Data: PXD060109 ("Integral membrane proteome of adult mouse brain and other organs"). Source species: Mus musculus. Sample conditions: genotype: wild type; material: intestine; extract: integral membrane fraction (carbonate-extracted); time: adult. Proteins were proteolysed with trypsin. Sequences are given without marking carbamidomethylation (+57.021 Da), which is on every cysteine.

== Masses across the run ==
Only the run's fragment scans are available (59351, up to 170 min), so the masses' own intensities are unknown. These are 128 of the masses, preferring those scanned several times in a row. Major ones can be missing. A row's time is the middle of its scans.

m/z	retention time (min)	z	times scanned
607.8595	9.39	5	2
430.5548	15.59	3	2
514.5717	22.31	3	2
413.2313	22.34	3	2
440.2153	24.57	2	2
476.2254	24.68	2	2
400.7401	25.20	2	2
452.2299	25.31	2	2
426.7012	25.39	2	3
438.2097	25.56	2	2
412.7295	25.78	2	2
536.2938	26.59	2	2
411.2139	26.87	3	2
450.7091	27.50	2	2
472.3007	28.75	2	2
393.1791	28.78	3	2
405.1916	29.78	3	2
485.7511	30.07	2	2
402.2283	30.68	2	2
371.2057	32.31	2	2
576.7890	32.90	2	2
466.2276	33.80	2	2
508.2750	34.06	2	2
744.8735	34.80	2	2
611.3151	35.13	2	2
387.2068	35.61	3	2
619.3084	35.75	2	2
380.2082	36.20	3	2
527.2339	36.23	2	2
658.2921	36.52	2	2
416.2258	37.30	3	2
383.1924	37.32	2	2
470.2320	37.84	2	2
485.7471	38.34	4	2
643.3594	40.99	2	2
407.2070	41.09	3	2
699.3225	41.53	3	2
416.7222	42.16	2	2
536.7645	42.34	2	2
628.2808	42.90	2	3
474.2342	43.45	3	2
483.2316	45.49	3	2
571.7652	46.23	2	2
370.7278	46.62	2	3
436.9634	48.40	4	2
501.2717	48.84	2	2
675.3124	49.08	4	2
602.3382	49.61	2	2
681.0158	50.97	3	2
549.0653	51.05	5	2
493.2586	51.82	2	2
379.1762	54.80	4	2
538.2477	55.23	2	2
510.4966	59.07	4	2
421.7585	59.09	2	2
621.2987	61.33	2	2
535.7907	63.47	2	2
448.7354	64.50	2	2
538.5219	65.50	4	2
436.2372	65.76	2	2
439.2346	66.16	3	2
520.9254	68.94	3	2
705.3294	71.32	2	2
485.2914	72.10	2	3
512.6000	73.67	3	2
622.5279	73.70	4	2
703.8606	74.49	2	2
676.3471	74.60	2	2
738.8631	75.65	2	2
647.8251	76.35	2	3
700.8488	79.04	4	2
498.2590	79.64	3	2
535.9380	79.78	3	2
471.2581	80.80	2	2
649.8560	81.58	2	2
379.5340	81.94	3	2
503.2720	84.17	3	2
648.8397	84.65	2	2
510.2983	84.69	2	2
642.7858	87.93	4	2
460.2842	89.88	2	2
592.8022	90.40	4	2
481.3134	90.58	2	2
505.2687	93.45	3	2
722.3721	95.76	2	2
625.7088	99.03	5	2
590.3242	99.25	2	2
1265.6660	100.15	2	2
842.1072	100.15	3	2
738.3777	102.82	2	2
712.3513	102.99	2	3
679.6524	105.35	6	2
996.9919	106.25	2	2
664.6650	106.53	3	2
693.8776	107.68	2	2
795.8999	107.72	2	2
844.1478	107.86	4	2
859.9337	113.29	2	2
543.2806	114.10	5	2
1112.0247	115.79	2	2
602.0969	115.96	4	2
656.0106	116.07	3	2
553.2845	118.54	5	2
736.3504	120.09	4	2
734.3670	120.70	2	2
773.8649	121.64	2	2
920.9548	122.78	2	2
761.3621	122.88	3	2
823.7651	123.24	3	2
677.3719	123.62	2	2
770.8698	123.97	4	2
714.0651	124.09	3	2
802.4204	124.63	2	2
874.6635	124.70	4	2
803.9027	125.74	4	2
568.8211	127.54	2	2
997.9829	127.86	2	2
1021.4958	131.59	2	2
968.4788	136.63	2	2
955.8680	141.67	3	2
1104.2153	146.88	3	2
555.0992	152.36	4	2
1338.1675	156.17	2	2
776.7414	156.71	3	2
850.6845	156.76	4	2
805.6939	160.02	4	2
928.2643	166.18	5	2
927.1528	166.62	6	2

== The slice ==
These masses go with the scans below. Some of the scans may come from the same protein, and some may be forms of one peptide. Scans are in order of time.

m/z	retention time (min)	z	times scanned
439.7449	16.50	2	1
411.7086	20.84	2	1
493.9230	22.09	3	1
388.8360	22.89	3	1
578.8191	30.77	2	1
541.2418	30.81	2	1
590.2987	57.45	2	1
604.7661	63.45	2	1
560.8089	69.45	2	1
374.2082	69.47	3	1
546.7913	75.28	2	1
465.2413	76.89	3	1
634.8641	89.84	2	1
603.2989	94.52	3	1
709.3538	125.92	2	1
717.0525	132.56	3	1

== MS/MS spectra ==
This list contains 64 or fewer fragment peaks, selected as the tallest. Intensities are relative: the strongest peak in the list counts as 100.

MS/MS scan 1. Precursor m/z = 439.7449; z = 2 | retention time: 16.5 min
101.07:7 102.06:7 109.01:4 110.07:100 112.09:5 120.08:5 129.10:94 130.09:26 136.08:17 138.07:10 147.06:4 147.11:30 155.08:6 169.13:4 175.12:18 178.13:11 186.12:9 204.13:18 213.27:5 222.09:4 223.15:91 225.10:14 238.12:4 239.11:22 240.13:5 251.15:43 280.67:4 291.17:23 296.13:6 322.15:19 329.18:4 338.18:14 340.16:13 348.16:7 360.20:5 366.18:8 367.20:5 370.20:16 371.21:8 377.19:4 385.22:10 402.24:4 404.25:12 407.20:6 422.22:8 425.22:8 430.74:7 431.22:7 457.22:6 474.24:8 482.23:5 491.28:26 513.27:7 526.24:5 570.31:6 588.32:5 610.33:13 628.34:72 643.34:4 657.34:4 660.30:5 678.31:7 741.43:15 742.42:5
Sequence: HIHSLSGK (0.99)
Protein: Endoplasmic reticulum mannosyl-oligosaccharide 1,2-alpha-mannosidase (Man1b1, A2AJ15)
Peak labels: 110.07 immonium H, 129.10 y1-H2O, 223.15 a2, 628.34 y6, 251.15 b2, 147.11 y1, 491.28 y5, 130.09 y1-NH3, 291.17 y3, 204.13 y2, 370.20 b3-H2O, 741.43 y7, 225.10 internal-HS, 338.18 b6++, 610.33 y6-H2O, 404.25 y4, 186.12 y2-H2O, 371.21 y7++, 425.22 internal-HSLS, 430.74 prec-H2O++, 570.31 b5-H2O, 457.22 b4-H2O, 588.32 b5, 657.34 b6-H2O, 329.18 b6-H2O++, 238.12 b4++

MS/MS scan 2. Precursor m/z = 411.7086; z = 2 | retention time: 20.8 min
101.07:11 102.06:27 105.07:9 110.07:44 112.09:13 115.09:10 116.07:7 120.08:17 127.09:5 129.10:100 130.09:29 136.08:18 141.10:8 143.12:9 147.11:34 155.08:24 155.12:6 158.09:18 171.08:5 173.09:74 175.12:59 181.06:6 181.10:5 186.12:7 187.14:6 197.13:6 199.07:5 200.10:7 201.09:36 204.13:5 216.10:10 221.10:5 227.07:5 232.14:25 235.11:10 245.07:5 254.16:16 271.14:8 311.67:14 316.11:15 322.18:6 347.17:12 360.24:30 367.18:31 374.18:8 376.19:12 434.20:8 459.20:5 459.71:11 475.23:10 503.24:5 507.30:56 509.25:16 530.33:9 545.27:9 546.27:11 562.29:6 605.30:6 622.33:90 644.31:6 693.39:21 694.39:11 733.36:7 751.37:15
Sequence: AEDFGKR (0.99)
Protein: Endoplasmic reticulum mannosyl-oligosaccharide 1,2-alpha-mannosidase (Man1b1, A2AJ15)
Peak labels: 622.33 y5, 173.09 a2, 175.12 y1, 507.30 y4, 201.09 b2, 367.18 y6-H2O++, 360.24 y3, 102.06 immonium E, 158.09 y1-NH3, 120.08 immonium F, 254.16 y4++, 751.37 y6, 316.11 b3, 311.67 y5++, 112.09 immonium R-NH3, 376.19 y6++, 733.36 y6-H2O, 186.12 internal-GK, 605.30 y5-NH3, 227.07 internal-ED-H2O, 245.07 internal-ED

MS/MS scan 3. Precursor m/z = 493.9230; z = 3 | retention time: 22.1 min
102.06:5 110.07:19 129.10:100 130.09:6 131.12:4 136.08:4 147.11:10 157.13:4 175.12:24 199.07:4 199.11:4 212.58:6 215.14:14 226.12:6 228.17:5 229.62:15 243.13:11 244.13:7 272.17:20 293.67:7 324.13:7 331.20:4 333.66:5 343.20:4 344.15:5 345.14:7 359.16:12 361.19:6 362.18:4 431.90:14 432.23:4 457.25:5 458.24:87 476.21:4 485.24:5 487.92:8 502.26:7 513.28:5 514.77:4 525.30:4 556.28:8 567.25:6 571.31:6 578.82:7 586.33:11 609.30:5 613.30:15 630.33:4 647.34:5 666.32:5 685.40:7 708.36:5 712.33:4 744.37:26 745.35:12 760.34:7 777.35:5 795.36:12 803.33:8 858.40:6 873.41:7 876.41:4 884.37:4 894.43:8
Sequence: ADHKDVEVKPADR (0.99)
Protein: Endoplasmic reticulum mannosyl-oligosaccharide 1,2-alpha-mannosidase (Man1b1, A2AJ15)
Peak labels: 458.24 y4, 175.12 y1, 110.07 immonium H, 229.62 y4++, 431.90 y11+++, 795.36 b7, 586.33 y5, 894.43 b8, 487.92 prec-H2O+++, 685.40 y6, 578.82 y10++, 324.13 b3, 293.67 y5++, 567.25 b5, 361.19 y3, 333.66 b6++, 457.25 y8++, 777.35 b7-H2O, 666.32 b6, 102.06 immonium E, 647.34 y11++, 343.20 y6++, 514.77 y9++, 876.41 b8-H2O

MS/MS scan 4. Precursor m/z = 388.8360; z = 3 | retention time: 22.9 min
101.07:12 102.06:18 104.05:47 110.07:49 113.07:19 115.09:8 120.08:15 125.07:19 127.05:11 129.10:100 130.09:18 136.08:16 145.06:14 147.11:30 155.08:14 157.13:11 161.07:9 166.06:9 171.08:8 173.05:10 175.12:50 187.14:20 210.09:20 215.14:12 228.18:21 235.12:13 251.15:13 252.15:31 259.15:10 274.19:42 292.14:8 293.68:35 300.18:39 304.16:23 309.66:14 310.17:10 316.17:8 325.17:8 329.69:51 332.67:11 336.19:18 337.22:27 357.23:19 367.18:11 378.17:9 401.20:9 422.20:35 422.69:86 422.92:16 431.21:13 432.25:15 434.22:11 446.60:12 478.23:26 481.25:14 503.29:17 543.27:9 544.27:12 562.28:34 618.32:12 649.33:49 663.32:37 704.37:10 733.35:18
Sequence: DGMQDDAKER (0.99)
Protein: Endoplasmic reticulum mannosyl-oligosaccharide 1,2-alpha-mannosidase (Man1b1, A2AJ15)
Peak labels: 422.69 y7-NH3++, 175.12 y1, 104.05 immonium M, 422.20 y7-H2O++, 252.15 y4++, 304.16 y2, 102.06 immonium E, 733.35 y6, 503.29 y4, 432.25 y3, 309.66 y5++, 145.06 a2, 431.21 y7++, 618.32 y5, 101.07 immonium Q, 367.18 y6++, 173.05 b2

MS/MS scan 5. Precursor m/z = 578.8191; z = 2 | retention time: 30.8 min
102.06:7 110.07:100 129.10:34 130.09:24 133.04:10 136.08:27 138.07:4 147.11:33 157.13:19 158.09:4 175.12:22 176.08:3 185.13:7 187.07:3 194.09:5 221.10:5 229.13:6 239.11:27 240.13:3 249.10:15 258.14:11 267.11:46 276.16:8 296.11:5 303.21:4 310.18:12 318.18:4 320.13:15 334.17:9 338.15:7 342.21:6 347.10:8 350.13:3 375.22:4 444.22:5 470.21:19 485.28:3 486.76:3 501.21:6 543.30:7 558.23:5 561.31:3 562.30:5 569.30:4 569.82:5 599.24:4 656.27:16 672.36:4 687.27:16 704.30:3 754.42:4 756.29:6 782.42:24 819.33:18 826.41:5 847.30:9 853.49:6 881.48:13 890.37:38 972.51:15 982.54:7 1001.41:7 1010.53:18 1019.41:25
Sequence: ALSGRPAEVEK (0.99)
Protein: Endoplasmic reticulum mannosyl-oligosaccharide 1,2-alpha-mannosidase (Man1b1, A2AJ15)
Peak labels: 129.10 y1-H2O, 147.11 y1, 782.42 b8, 130.09 y1-NH3, 157.13 a2, 1010.53 b10, 972.51 y9, 881.48 b9, 258.14 y2-H2O, 276.16 y2, 543.30 y10++, 102.06 immonium E, 982.54 a10, 185.13 b2, 853.49 a9, 569.82 prec-H2O++, 375.22 y3, 754.42 a8, 672.36 y6, 485.28 b5, 486.76 y9++
Probable second peptide in the scan: HEAYGECYK, 2+, precursor 578.74. Ions: 267.11 b2, 310.18 y2, 338.15 b3, 470.21 y3, 501.21 b4, 558.23 b5, 599.24 y4, 656.27 y5, 687.27 b6, 819.33 y6, 847.30 b7, 890.37 y7, 1019.41 y8

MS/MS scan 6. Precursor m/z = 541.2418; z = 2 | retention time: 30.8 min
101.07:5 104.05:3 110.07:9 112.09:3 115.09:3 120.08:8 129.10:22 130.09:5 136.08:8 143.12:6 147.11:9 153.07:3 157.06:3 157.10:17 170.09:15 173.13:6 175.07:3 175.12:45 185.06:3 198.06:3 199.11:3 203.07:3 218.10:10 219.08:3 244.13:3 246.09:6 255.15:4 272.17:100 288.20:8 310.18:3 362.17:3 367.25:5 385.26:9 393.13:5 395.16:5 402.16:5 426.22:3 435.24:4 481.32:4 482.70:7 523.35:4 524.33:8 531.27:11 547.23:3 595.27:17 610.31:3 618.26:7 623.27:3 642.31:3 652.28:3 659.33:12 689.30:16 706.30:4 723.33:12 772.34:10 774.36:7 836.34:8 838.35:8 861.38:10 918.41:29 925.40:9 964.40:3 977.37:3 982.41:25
Sequence: VGSDQCM(ox)LR (0.99)
Protein: Coxsackievirus and adenovirus receptor homolog (Cxadr, P97792)
Peak labels: 175.12 y1, 918.41 y8-CH4SO, 982.41 y8, 129.10 a2, 595.27 y4, 157.10 b2, 659.33 y5-CH4SO, 723.33 y5, 531.27 y4-CH4SO, 861.38 y7-CH4SO, 925.40 y7, 288.20 y2, 838.35 y6, 774.36 y6-CH4SO, 482.70 y8-H2O++, 101.07 immonium Q, 706.30 y5-NH3, 435.24 y3, 362.17 y5++, 244.13 b3, 104.05 immonium M, 964.40 y8-H2O, 112.09 immonium R-NH3
Probable second peptide in the scan: NMM(ox)AACDPR, 2+, precursor 541.21. Ions: 246.09 b2, 272.17 y2, 393.13 b3, 618.26 y5, 689.30 y6, 836.34 y7

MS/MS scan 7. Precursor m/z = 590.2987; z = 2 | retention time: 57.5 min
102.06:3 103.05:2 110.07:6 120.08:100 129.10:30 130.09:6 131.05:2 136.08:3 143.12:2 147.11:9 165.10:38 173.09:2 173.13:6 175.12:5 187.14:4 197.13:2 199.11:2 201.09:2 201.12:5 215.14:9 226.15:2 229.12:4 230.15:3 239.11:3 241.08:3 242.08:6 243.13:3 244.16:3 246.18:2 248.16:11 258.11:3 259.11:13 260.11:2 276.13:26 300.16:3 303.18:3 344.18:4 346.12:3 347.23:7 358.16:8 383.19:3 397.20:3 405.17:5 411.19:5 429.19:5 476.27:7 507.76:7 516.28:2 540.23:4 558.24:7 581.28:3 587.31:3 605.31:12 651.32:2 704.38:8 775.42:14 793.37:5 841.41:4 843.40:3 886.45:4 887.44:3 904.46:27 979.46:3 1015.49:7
Sequence: FQEAVEEVTK (0.99)
Protein: Endoplasmic reticulum mannosyl-oligosaccharide 1,2-alpha-mannosidase (Man1b1, A2AJ15)
Peak labels: 120.08 immonium F, 129.10 y1-H2O, 904.46 y8, 276.13 b2, 775.42 y7, 259.11 b2-NH3, 605.31 y5, 248.16 y2, 147.11 y1, 704.38 y6, 358.16 internal-VEE, 476.27 y4, 347.23 y3, 507.76 y9-H2O++, 173.13 internal-VT-CO, 130.09 y1-NH3, 405.17 b3, 429.19 internal-EAVE, 201.12 internal-VT, 229.12 internal-VE, 344.18 y6-NH3++, 886.45 y8-H2O, 102.06 immonium E, 258.11 internal-QE, 300.16 internal-EAV, 587.31 y5-H2O, 230.15 y2-H2O, 887.44 y8-NH3, 201.09 internal-EA, 173.09 internal-EA-CO

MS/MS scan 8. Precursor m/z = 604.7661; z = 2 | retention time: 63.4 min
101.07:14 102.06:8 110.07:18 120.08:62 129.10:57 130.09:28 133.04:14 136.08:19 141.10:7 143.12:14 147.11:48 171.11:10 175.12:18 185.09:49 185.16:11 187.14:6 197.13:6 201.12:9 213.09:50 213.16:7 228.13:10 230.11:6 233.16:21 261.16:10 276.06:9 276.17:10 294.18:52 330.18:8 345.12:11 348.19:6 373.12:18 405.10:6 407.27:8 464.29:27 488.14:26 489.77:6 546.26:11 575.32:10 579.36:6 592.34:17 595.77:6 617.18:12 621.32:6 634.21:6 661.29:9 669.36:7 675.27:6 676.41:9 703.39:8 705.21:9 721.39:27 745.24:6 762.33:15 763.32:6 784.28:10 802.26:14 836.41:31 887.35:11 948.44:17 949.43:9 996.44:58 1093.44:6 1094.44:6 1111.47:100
Sequence: no peptide assigned

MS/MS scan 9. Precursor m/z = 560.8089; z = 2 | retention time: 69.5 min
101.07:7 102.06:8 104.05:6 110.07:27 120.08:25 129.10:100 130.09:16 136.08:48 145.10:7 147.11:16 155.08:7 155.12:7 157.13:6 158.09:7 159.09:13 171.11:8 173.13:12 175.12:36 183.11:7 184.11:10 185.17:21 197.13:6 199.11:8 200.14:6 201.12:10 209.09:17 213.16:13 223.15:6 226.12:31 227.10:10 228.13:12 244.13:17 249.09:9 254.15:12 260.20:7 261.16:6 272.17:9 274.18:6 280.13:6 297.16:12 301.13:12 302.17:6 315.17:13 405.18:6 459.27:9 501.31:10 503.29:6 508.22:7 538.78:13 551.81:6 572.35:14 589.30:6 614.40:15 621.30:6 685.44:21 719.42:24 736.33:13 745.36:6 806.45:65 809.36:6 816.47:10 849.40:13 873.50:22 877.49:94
Sequence: DKASFLNAVR (0.99)
Protein: Evolutionarily conserved signaling intermediate in Toll pathway, mitochondrial (Ecsit, Q9QZH6)
Peak labels: 877.49 y8, 806.45 y7, 175.12 y1, 226.12 b2-H2O, 120.08 immonium F, 719.42 y6, 244.13 b2, 572.35 y5, 315.17 b3, 297.16 b3-H2O, 227.10 b2-NH3, 459.27 y4, 158.09 y1-NH3, 503.29 y9++, 274.18 y2, 551.81 prec-H2O++
Probable second peptide in the scan: M(ox)TGMALQVVR, 2+, precursor 561.29. Ions: 249.09 b2, 501.31 y4, 614.40 y5, 816.47 y7, 873.50 y8

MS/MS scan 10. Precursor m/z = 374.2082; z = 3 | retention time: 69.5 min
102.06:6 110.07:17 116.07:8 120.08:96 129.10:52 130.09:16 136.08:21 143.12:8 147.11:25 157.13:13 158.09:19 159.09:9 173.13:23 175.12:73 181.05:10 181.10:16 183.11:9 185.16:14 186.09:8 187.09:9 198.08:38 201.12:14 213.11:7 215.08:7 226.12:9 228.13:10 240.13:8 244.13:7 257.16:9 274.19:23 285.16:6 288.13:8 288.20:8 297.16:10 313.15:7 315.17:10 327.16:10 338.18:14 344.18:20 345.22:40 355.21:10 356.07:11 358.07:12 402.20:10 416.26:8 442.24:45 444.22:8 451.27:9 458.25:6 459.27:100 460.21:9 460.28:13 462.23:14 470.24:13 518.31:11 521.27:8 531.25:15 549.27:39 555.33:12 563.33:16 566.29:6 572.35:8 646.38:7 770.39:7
The same neutral mass as scan 9, at another charge and at about the same time. Shared peaks include scan 9's b2, b3, y1, y2, y4 and y5.
Sequence: DKASFLNAVR (0.99)
Protein: Evolutionarily conserved signaling intermediate in Toll pathway, mitochondrial (Ecsit, Q9QZH6)
Peak labels: 459.27 y4, 120.08 immonium F, 175.12 y1, 442.24 y4-NH3, 345.22 y3, 549.27 b5, 274.19 y2, 158.09 y1-NH3, 531.25 b5-H2O, 462.23 internal-SFLN, 555.33 y5-NH3, 402.20 b4, 228.13 internal-LN, 297.16 b3-H2O, 315.17 b3, 257.16 y2-NH3, 226.12 b2-H2O, 572.35 y5, 521.27 a5, 186.09 internal-NA, 244.13 b2

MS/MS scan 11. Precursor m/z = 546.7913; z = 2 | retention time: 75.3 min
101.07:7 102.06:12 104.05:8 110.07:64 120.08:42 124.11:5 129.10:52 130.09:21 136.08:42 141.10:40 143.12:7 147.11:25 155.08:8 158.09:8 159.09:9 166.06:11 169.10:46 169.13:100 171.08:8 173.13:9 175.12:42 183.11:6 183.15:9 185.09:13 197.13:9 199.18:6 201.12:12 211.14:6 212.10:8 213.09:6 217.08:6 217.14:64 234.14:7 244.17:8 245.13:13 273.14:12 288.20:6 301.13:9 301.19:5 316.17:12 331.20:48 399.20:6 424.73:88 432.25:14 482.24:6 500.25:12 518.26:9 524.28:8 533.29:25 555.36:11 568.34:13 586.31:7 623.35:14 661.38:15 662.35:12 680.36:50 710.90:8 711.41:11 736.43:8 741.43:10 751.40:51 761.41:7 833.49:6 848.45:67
Sequence: LMPAFTTPSK (0.99)
Protein: Endoplasmic reticulum mannosyl-oligosaccharide 1,2-alpha-mannosidase (Man1b1, A2AJ15)
Peak labels: 424.73 y8++, 848.45 y8, 217.14 a2, 129.10 y1-H2O, 751.40 y7, 680.36 y6, 331.20 y3, 169.10 internal-PA, 120.08 immonium F, 141.10 internal-PA-CO, 147.11 y1, 533.29 y5, 130.09 y1-NH3, 432.25 y4, 185.09 internal-PS, 245.13 b2, 316.17 internal-PAF, 662.35 y6-H2O, 518.26 internal-PAFTT, 104.05 immonium M, 234.14 y2

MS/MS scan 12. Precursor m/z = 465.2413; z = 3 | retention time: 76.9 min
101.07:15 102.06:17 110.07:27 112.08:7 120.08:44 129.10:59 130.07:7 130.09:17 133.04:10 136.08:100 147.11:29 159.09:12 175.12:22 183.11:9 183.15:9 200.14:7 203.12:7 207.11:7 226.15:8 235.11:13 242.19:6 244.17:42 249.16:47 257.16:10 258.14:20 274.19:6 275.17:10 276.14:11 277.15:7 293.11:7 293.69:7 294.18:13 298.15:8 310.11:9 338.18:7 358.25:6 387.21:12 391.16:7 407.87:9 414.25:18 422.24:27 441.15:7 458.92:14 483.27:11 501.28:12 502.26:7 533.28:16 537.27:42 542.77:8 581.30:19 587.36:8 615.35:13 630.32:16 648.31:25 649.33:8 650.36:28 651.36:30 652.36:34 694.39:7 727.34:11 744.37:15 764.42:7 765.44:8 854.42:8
Sequence: KWVSENLDFQK (0.99)
Protein: Endoplasmic reticulum mannosyl-oligosaccharide 1,2-alpha-mannosidase (Man1b1, A2AJ15)
Peak labels: 129.10 y1-H2O, 120.08 immonium F, 537.27 y4, 147.11 y1, 650.36 y5, 422.24 y3, 258.14 y2-NH3, 414.25 b3, 102.06 immonium E, 130.09 y1-NH3, 630.32 b5, 101.07 immonium Q, 744.37 b6, 159.09 immonium W, 501.28 b4, 727.34 b6-NH3, 483.27 b4-H2O, 257.16 y2-H2O, 275.17 y2, 298.15 b2-NH3, 391.16 internal-DFQ

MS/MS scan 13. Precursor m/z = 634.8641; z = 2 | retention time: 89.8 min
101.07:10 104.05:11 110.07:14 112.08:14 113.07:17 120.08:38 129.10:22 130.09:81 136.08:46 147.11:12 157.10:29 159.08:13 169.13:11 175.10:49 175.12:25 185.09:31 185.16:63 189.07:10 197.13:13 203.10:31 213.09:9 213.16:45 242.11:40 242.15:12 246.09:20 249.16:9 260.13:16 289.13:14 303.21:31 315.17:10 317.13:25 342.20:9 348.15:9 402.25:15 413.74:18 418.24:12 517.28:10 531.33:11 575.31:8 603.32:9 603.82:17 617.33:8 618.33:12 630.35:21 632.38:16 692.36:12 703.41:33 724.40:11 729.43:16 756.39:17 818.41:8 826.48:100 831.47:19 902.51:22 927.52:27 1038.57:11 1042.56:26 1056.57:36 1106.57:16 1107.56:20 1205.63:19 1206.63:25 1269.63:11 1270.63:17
Sequence: VLETPVIDNIR (0.99)
Protein: Transmembrane protein 94 (Tmem94, Q7TSH8)
Peak labels: 826.48 y7, 185.16 a2, 213.16 b2, 1056.57 y9, 927.52 y8, 175.12 y1, 630.35 y5, 413.74 y7++, 729.43 y6, 402.25 y3, 1038.57 y9-H2O, 517.28 y4, 342.20 b3
Probable second peptide in the scan: TTGMGAIYGM(ox)AQATIDRK, 3+, precursor 634.31. Ions: 147.11 y1, 203.10 b2, 303.21 y2, 418.24 y3, 531.33 y4, 632.38 y5, 703.41 y6, 831.47 y7, 902.51 y8, 1106.57 y10, 1269.63 y11

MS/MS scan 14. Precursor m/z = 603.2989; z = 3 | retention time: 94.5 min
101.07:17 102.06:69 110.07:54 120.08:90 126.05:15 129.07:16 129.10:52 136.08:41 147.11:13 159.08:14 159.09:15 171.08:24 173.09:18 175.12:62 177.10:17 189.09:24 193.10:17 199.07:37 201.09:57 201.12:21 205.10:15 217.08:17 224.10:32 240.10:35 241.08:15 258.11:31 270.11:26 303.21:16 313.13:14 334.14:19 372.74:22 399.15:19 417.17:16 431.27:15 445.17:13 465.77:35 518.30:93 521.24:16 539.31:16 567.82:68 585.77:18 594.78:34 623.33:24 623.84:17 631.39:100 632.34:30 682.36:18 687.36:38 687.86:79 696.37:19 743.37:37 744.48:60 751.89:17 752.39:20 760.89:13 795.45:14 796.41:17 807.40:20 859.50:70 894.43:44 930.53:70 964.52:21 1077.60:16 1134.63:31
Sequence: ESAEQEGFADILSQKR (0.99)
Protein: Endoplasmic reticulum mannosyl-oligosaccharide 1,2-alpha-mannosidase (Man1b1, A2AJ15)
Peak labels: 631.39 y5, 518.30 y4, 120.08 immonium F, 687.86 y12-NH3++, 930.53 y8, 859.50 y7, 102.06 a1, 567.82 y10++, 175.12 y1, 744.48 y6, 201.09 internal-AE, 687.36 y12-H2O++, 199.07 b2-H2O, 465.77 y8++, 240.10 internal-EQ-H2O, 1134.63 y10, 258.11 internal-EQ, 632.34 y11++, 270.11 b3-H2O, 189.09 a2, 623.33 y11-H2O++, 372.74 y6++, 201.12 internal-LS, 752.39 y13-H2O++ M+1, 696.37 y12++, 399.15 b4-H2O, 334.14 internal-EGF, 173.09 internal-AE-CO, 101.07 immonium Q, 177.10 internal-GF-CO, 796.41 y14++, 217.08 b2, 751.89 y13-H2O++, 539.31 y9++, 303.21 y2, 1077.60 y9, 205.10 internal-GF, 431.27 y3, 159.08 internal-SA, 760.89 y13++

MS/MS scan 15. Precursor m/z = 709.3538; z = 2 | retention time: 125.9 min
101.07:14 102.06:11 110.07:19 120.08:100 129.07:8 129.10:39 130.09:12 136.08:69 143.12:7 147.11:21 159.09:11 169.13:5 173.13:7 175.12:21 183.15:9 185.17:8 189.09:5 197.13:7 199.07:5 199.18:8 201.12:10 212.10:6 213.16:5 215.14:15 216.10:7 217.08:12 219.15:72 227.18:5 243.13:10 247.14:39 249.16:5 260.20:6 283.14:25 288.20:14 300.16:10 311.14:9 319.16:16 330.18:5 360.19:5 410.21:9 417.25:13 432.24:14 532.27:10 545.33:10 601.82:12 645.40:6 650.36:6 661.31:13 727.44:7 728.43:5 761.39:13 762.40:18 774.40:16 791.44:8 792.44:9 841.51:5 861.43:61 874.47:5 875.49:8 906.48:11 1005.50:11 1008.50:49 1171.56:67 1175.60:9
Sequence: FVYFSLEDELR (0.99)
Protein: Transmembrane protein 94 (Tmem94, Q7TSH8)
Peak labels: 120.08 immonium F, 219.15 a2, 136.08 immonium Y, 1171.56 y9, 861.43 y7, 1008.50 y8, 247.14 b2, 283.14 internal-YF-CO, 175.12 y1, 774.40 y6, 215.14 internal-LE-CO, 288.20 y2, 661.31 y5, 417.25 y3, 102.06 immonium E, 243.13 internal-LE, 201.12 internal-SL, 532.27 y4, 410.21 b3, 311.14 internal-YF, 173.13 internal-SL-CO
Probable second peptide in the scan: KFVGGSGQISEQIM(ox)VLLGDK, 3+, precursor 708.05. Ions: 147.11 y1, 319.16 y3, 432.24 y4, 545.33 y5, 761.39 b8, 874.47 b9

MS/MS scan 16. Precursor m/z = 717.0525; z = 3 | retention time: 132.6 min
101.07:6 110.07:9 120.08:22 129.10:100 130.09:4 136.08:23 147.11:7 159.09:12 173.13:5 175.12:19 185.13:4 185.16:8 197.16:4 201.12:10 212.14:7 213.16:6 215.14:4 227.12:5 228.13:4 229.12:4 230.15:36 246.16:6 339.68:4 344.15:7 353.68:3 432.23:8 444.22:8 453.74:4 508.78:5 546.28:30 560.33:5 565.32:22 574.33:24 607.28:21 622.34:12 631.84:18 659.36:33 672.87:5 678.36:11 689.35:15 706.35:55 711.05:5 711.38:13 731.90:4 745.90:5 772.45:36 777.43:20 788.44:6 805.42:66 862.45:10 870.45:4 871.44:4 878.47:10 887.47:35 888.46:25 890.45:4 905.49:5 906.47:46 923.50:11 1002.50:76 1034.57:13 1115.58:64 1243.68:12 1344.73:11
Sequence: SRAEYVVTKLDDLINWAR (0.99)
Protein: NADH dehydrogenase [ubiquinone] iron-sulfur protein 7, mitochondrial (Ndufs7, Q9DC70)
Peak labels: 1002.50 y8, 805.42 b7, 1115.58 y9, 706.35 b6, 906.47 b8, 772.45 y6, 230.15 internal-TK, 887.47 y7, 659.36 y5, 546.28 y4, 888.46 b8-H2O, 574.33 b10++, 136.08 immonium Y, 565.32 b10-H2O++, 607.28 b5, 777.43 a7, 175.12 y1, 631.84 b11++, 689.35 b12++, 1034.57 b9, 711.38 prec-NH3+++, 159.09 immonium W, 622.34 y10++, 1243.68 y10, 678.36 a6, 1344.73 y11, 878.47 a8, 201.12 internal-VT, 432.23 y3, 444.22 b4, 212.14 internal-TK-H2O, 344.15 internal-LDD, 246.16 y2, 672.87 y11++, 508.78 b9-H2O++, 711.05 prec-H2O+++, 227.12 b2-NH3, 173.13 internal-VT-CO, 453.74 b8++, 870.45 y7-NH3, 228.13 internal-IN, 353.68 b6++

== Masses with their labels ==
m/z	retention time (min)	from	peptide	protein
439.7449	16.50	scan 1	HIHSLSGK	Man1b1
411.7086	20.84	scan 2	AEDFGKR	Man1b1
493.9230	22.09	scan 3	ADHKDVEVKPADR	Man1b1
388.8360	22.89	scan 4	DGMQDDAKER	Man1b1
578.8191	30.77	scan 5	ALSGRPAEVEK	Man1b1
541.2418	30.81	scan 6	VGSDQCM(ox)LR	Cxadr
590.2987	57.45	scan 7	FQEAVEEVTK	Man1b1
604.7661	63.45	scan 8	not assigned	-
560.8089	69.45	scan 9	DKASFLNAVR	Ecsit
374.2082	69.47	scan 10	DKASFLNAVR	Ecsit
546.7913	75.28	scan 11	LMPAFTTPSK	Man1b1
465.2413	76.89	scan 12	KWVSENLDFQK	Man1b1
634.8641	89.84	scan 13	VLETPVIDNIR	Tmem94
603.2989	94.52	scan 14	ESAEQEGFADILSQKR	Man1b1
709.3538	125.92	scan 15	FVYFSLEDELR	Tmem94
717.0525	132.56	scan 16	SRAEYVVTKLDDLINWAR	Ndufs7

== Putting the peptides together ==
- Scans 1, 2, 3, 4, 5, 7, 11, 12 and 14: 9 peptides of Endoplasmic reticulum mannosyl-oligosaccharide 1,2-alpha-mannosidase (Man1b1, A2AJ15). These scans cover residues 76-86, 101-116, 138-147, 271-281, 314-330, 376-393 and 539-551 of its 658 residues.
- Scans 13 and 15: 2 peptides of Transmembrane protein 94 (Tmem94, Q7TSH8). These scans cover residues 245-255 and 855-865 of its 1360 residues.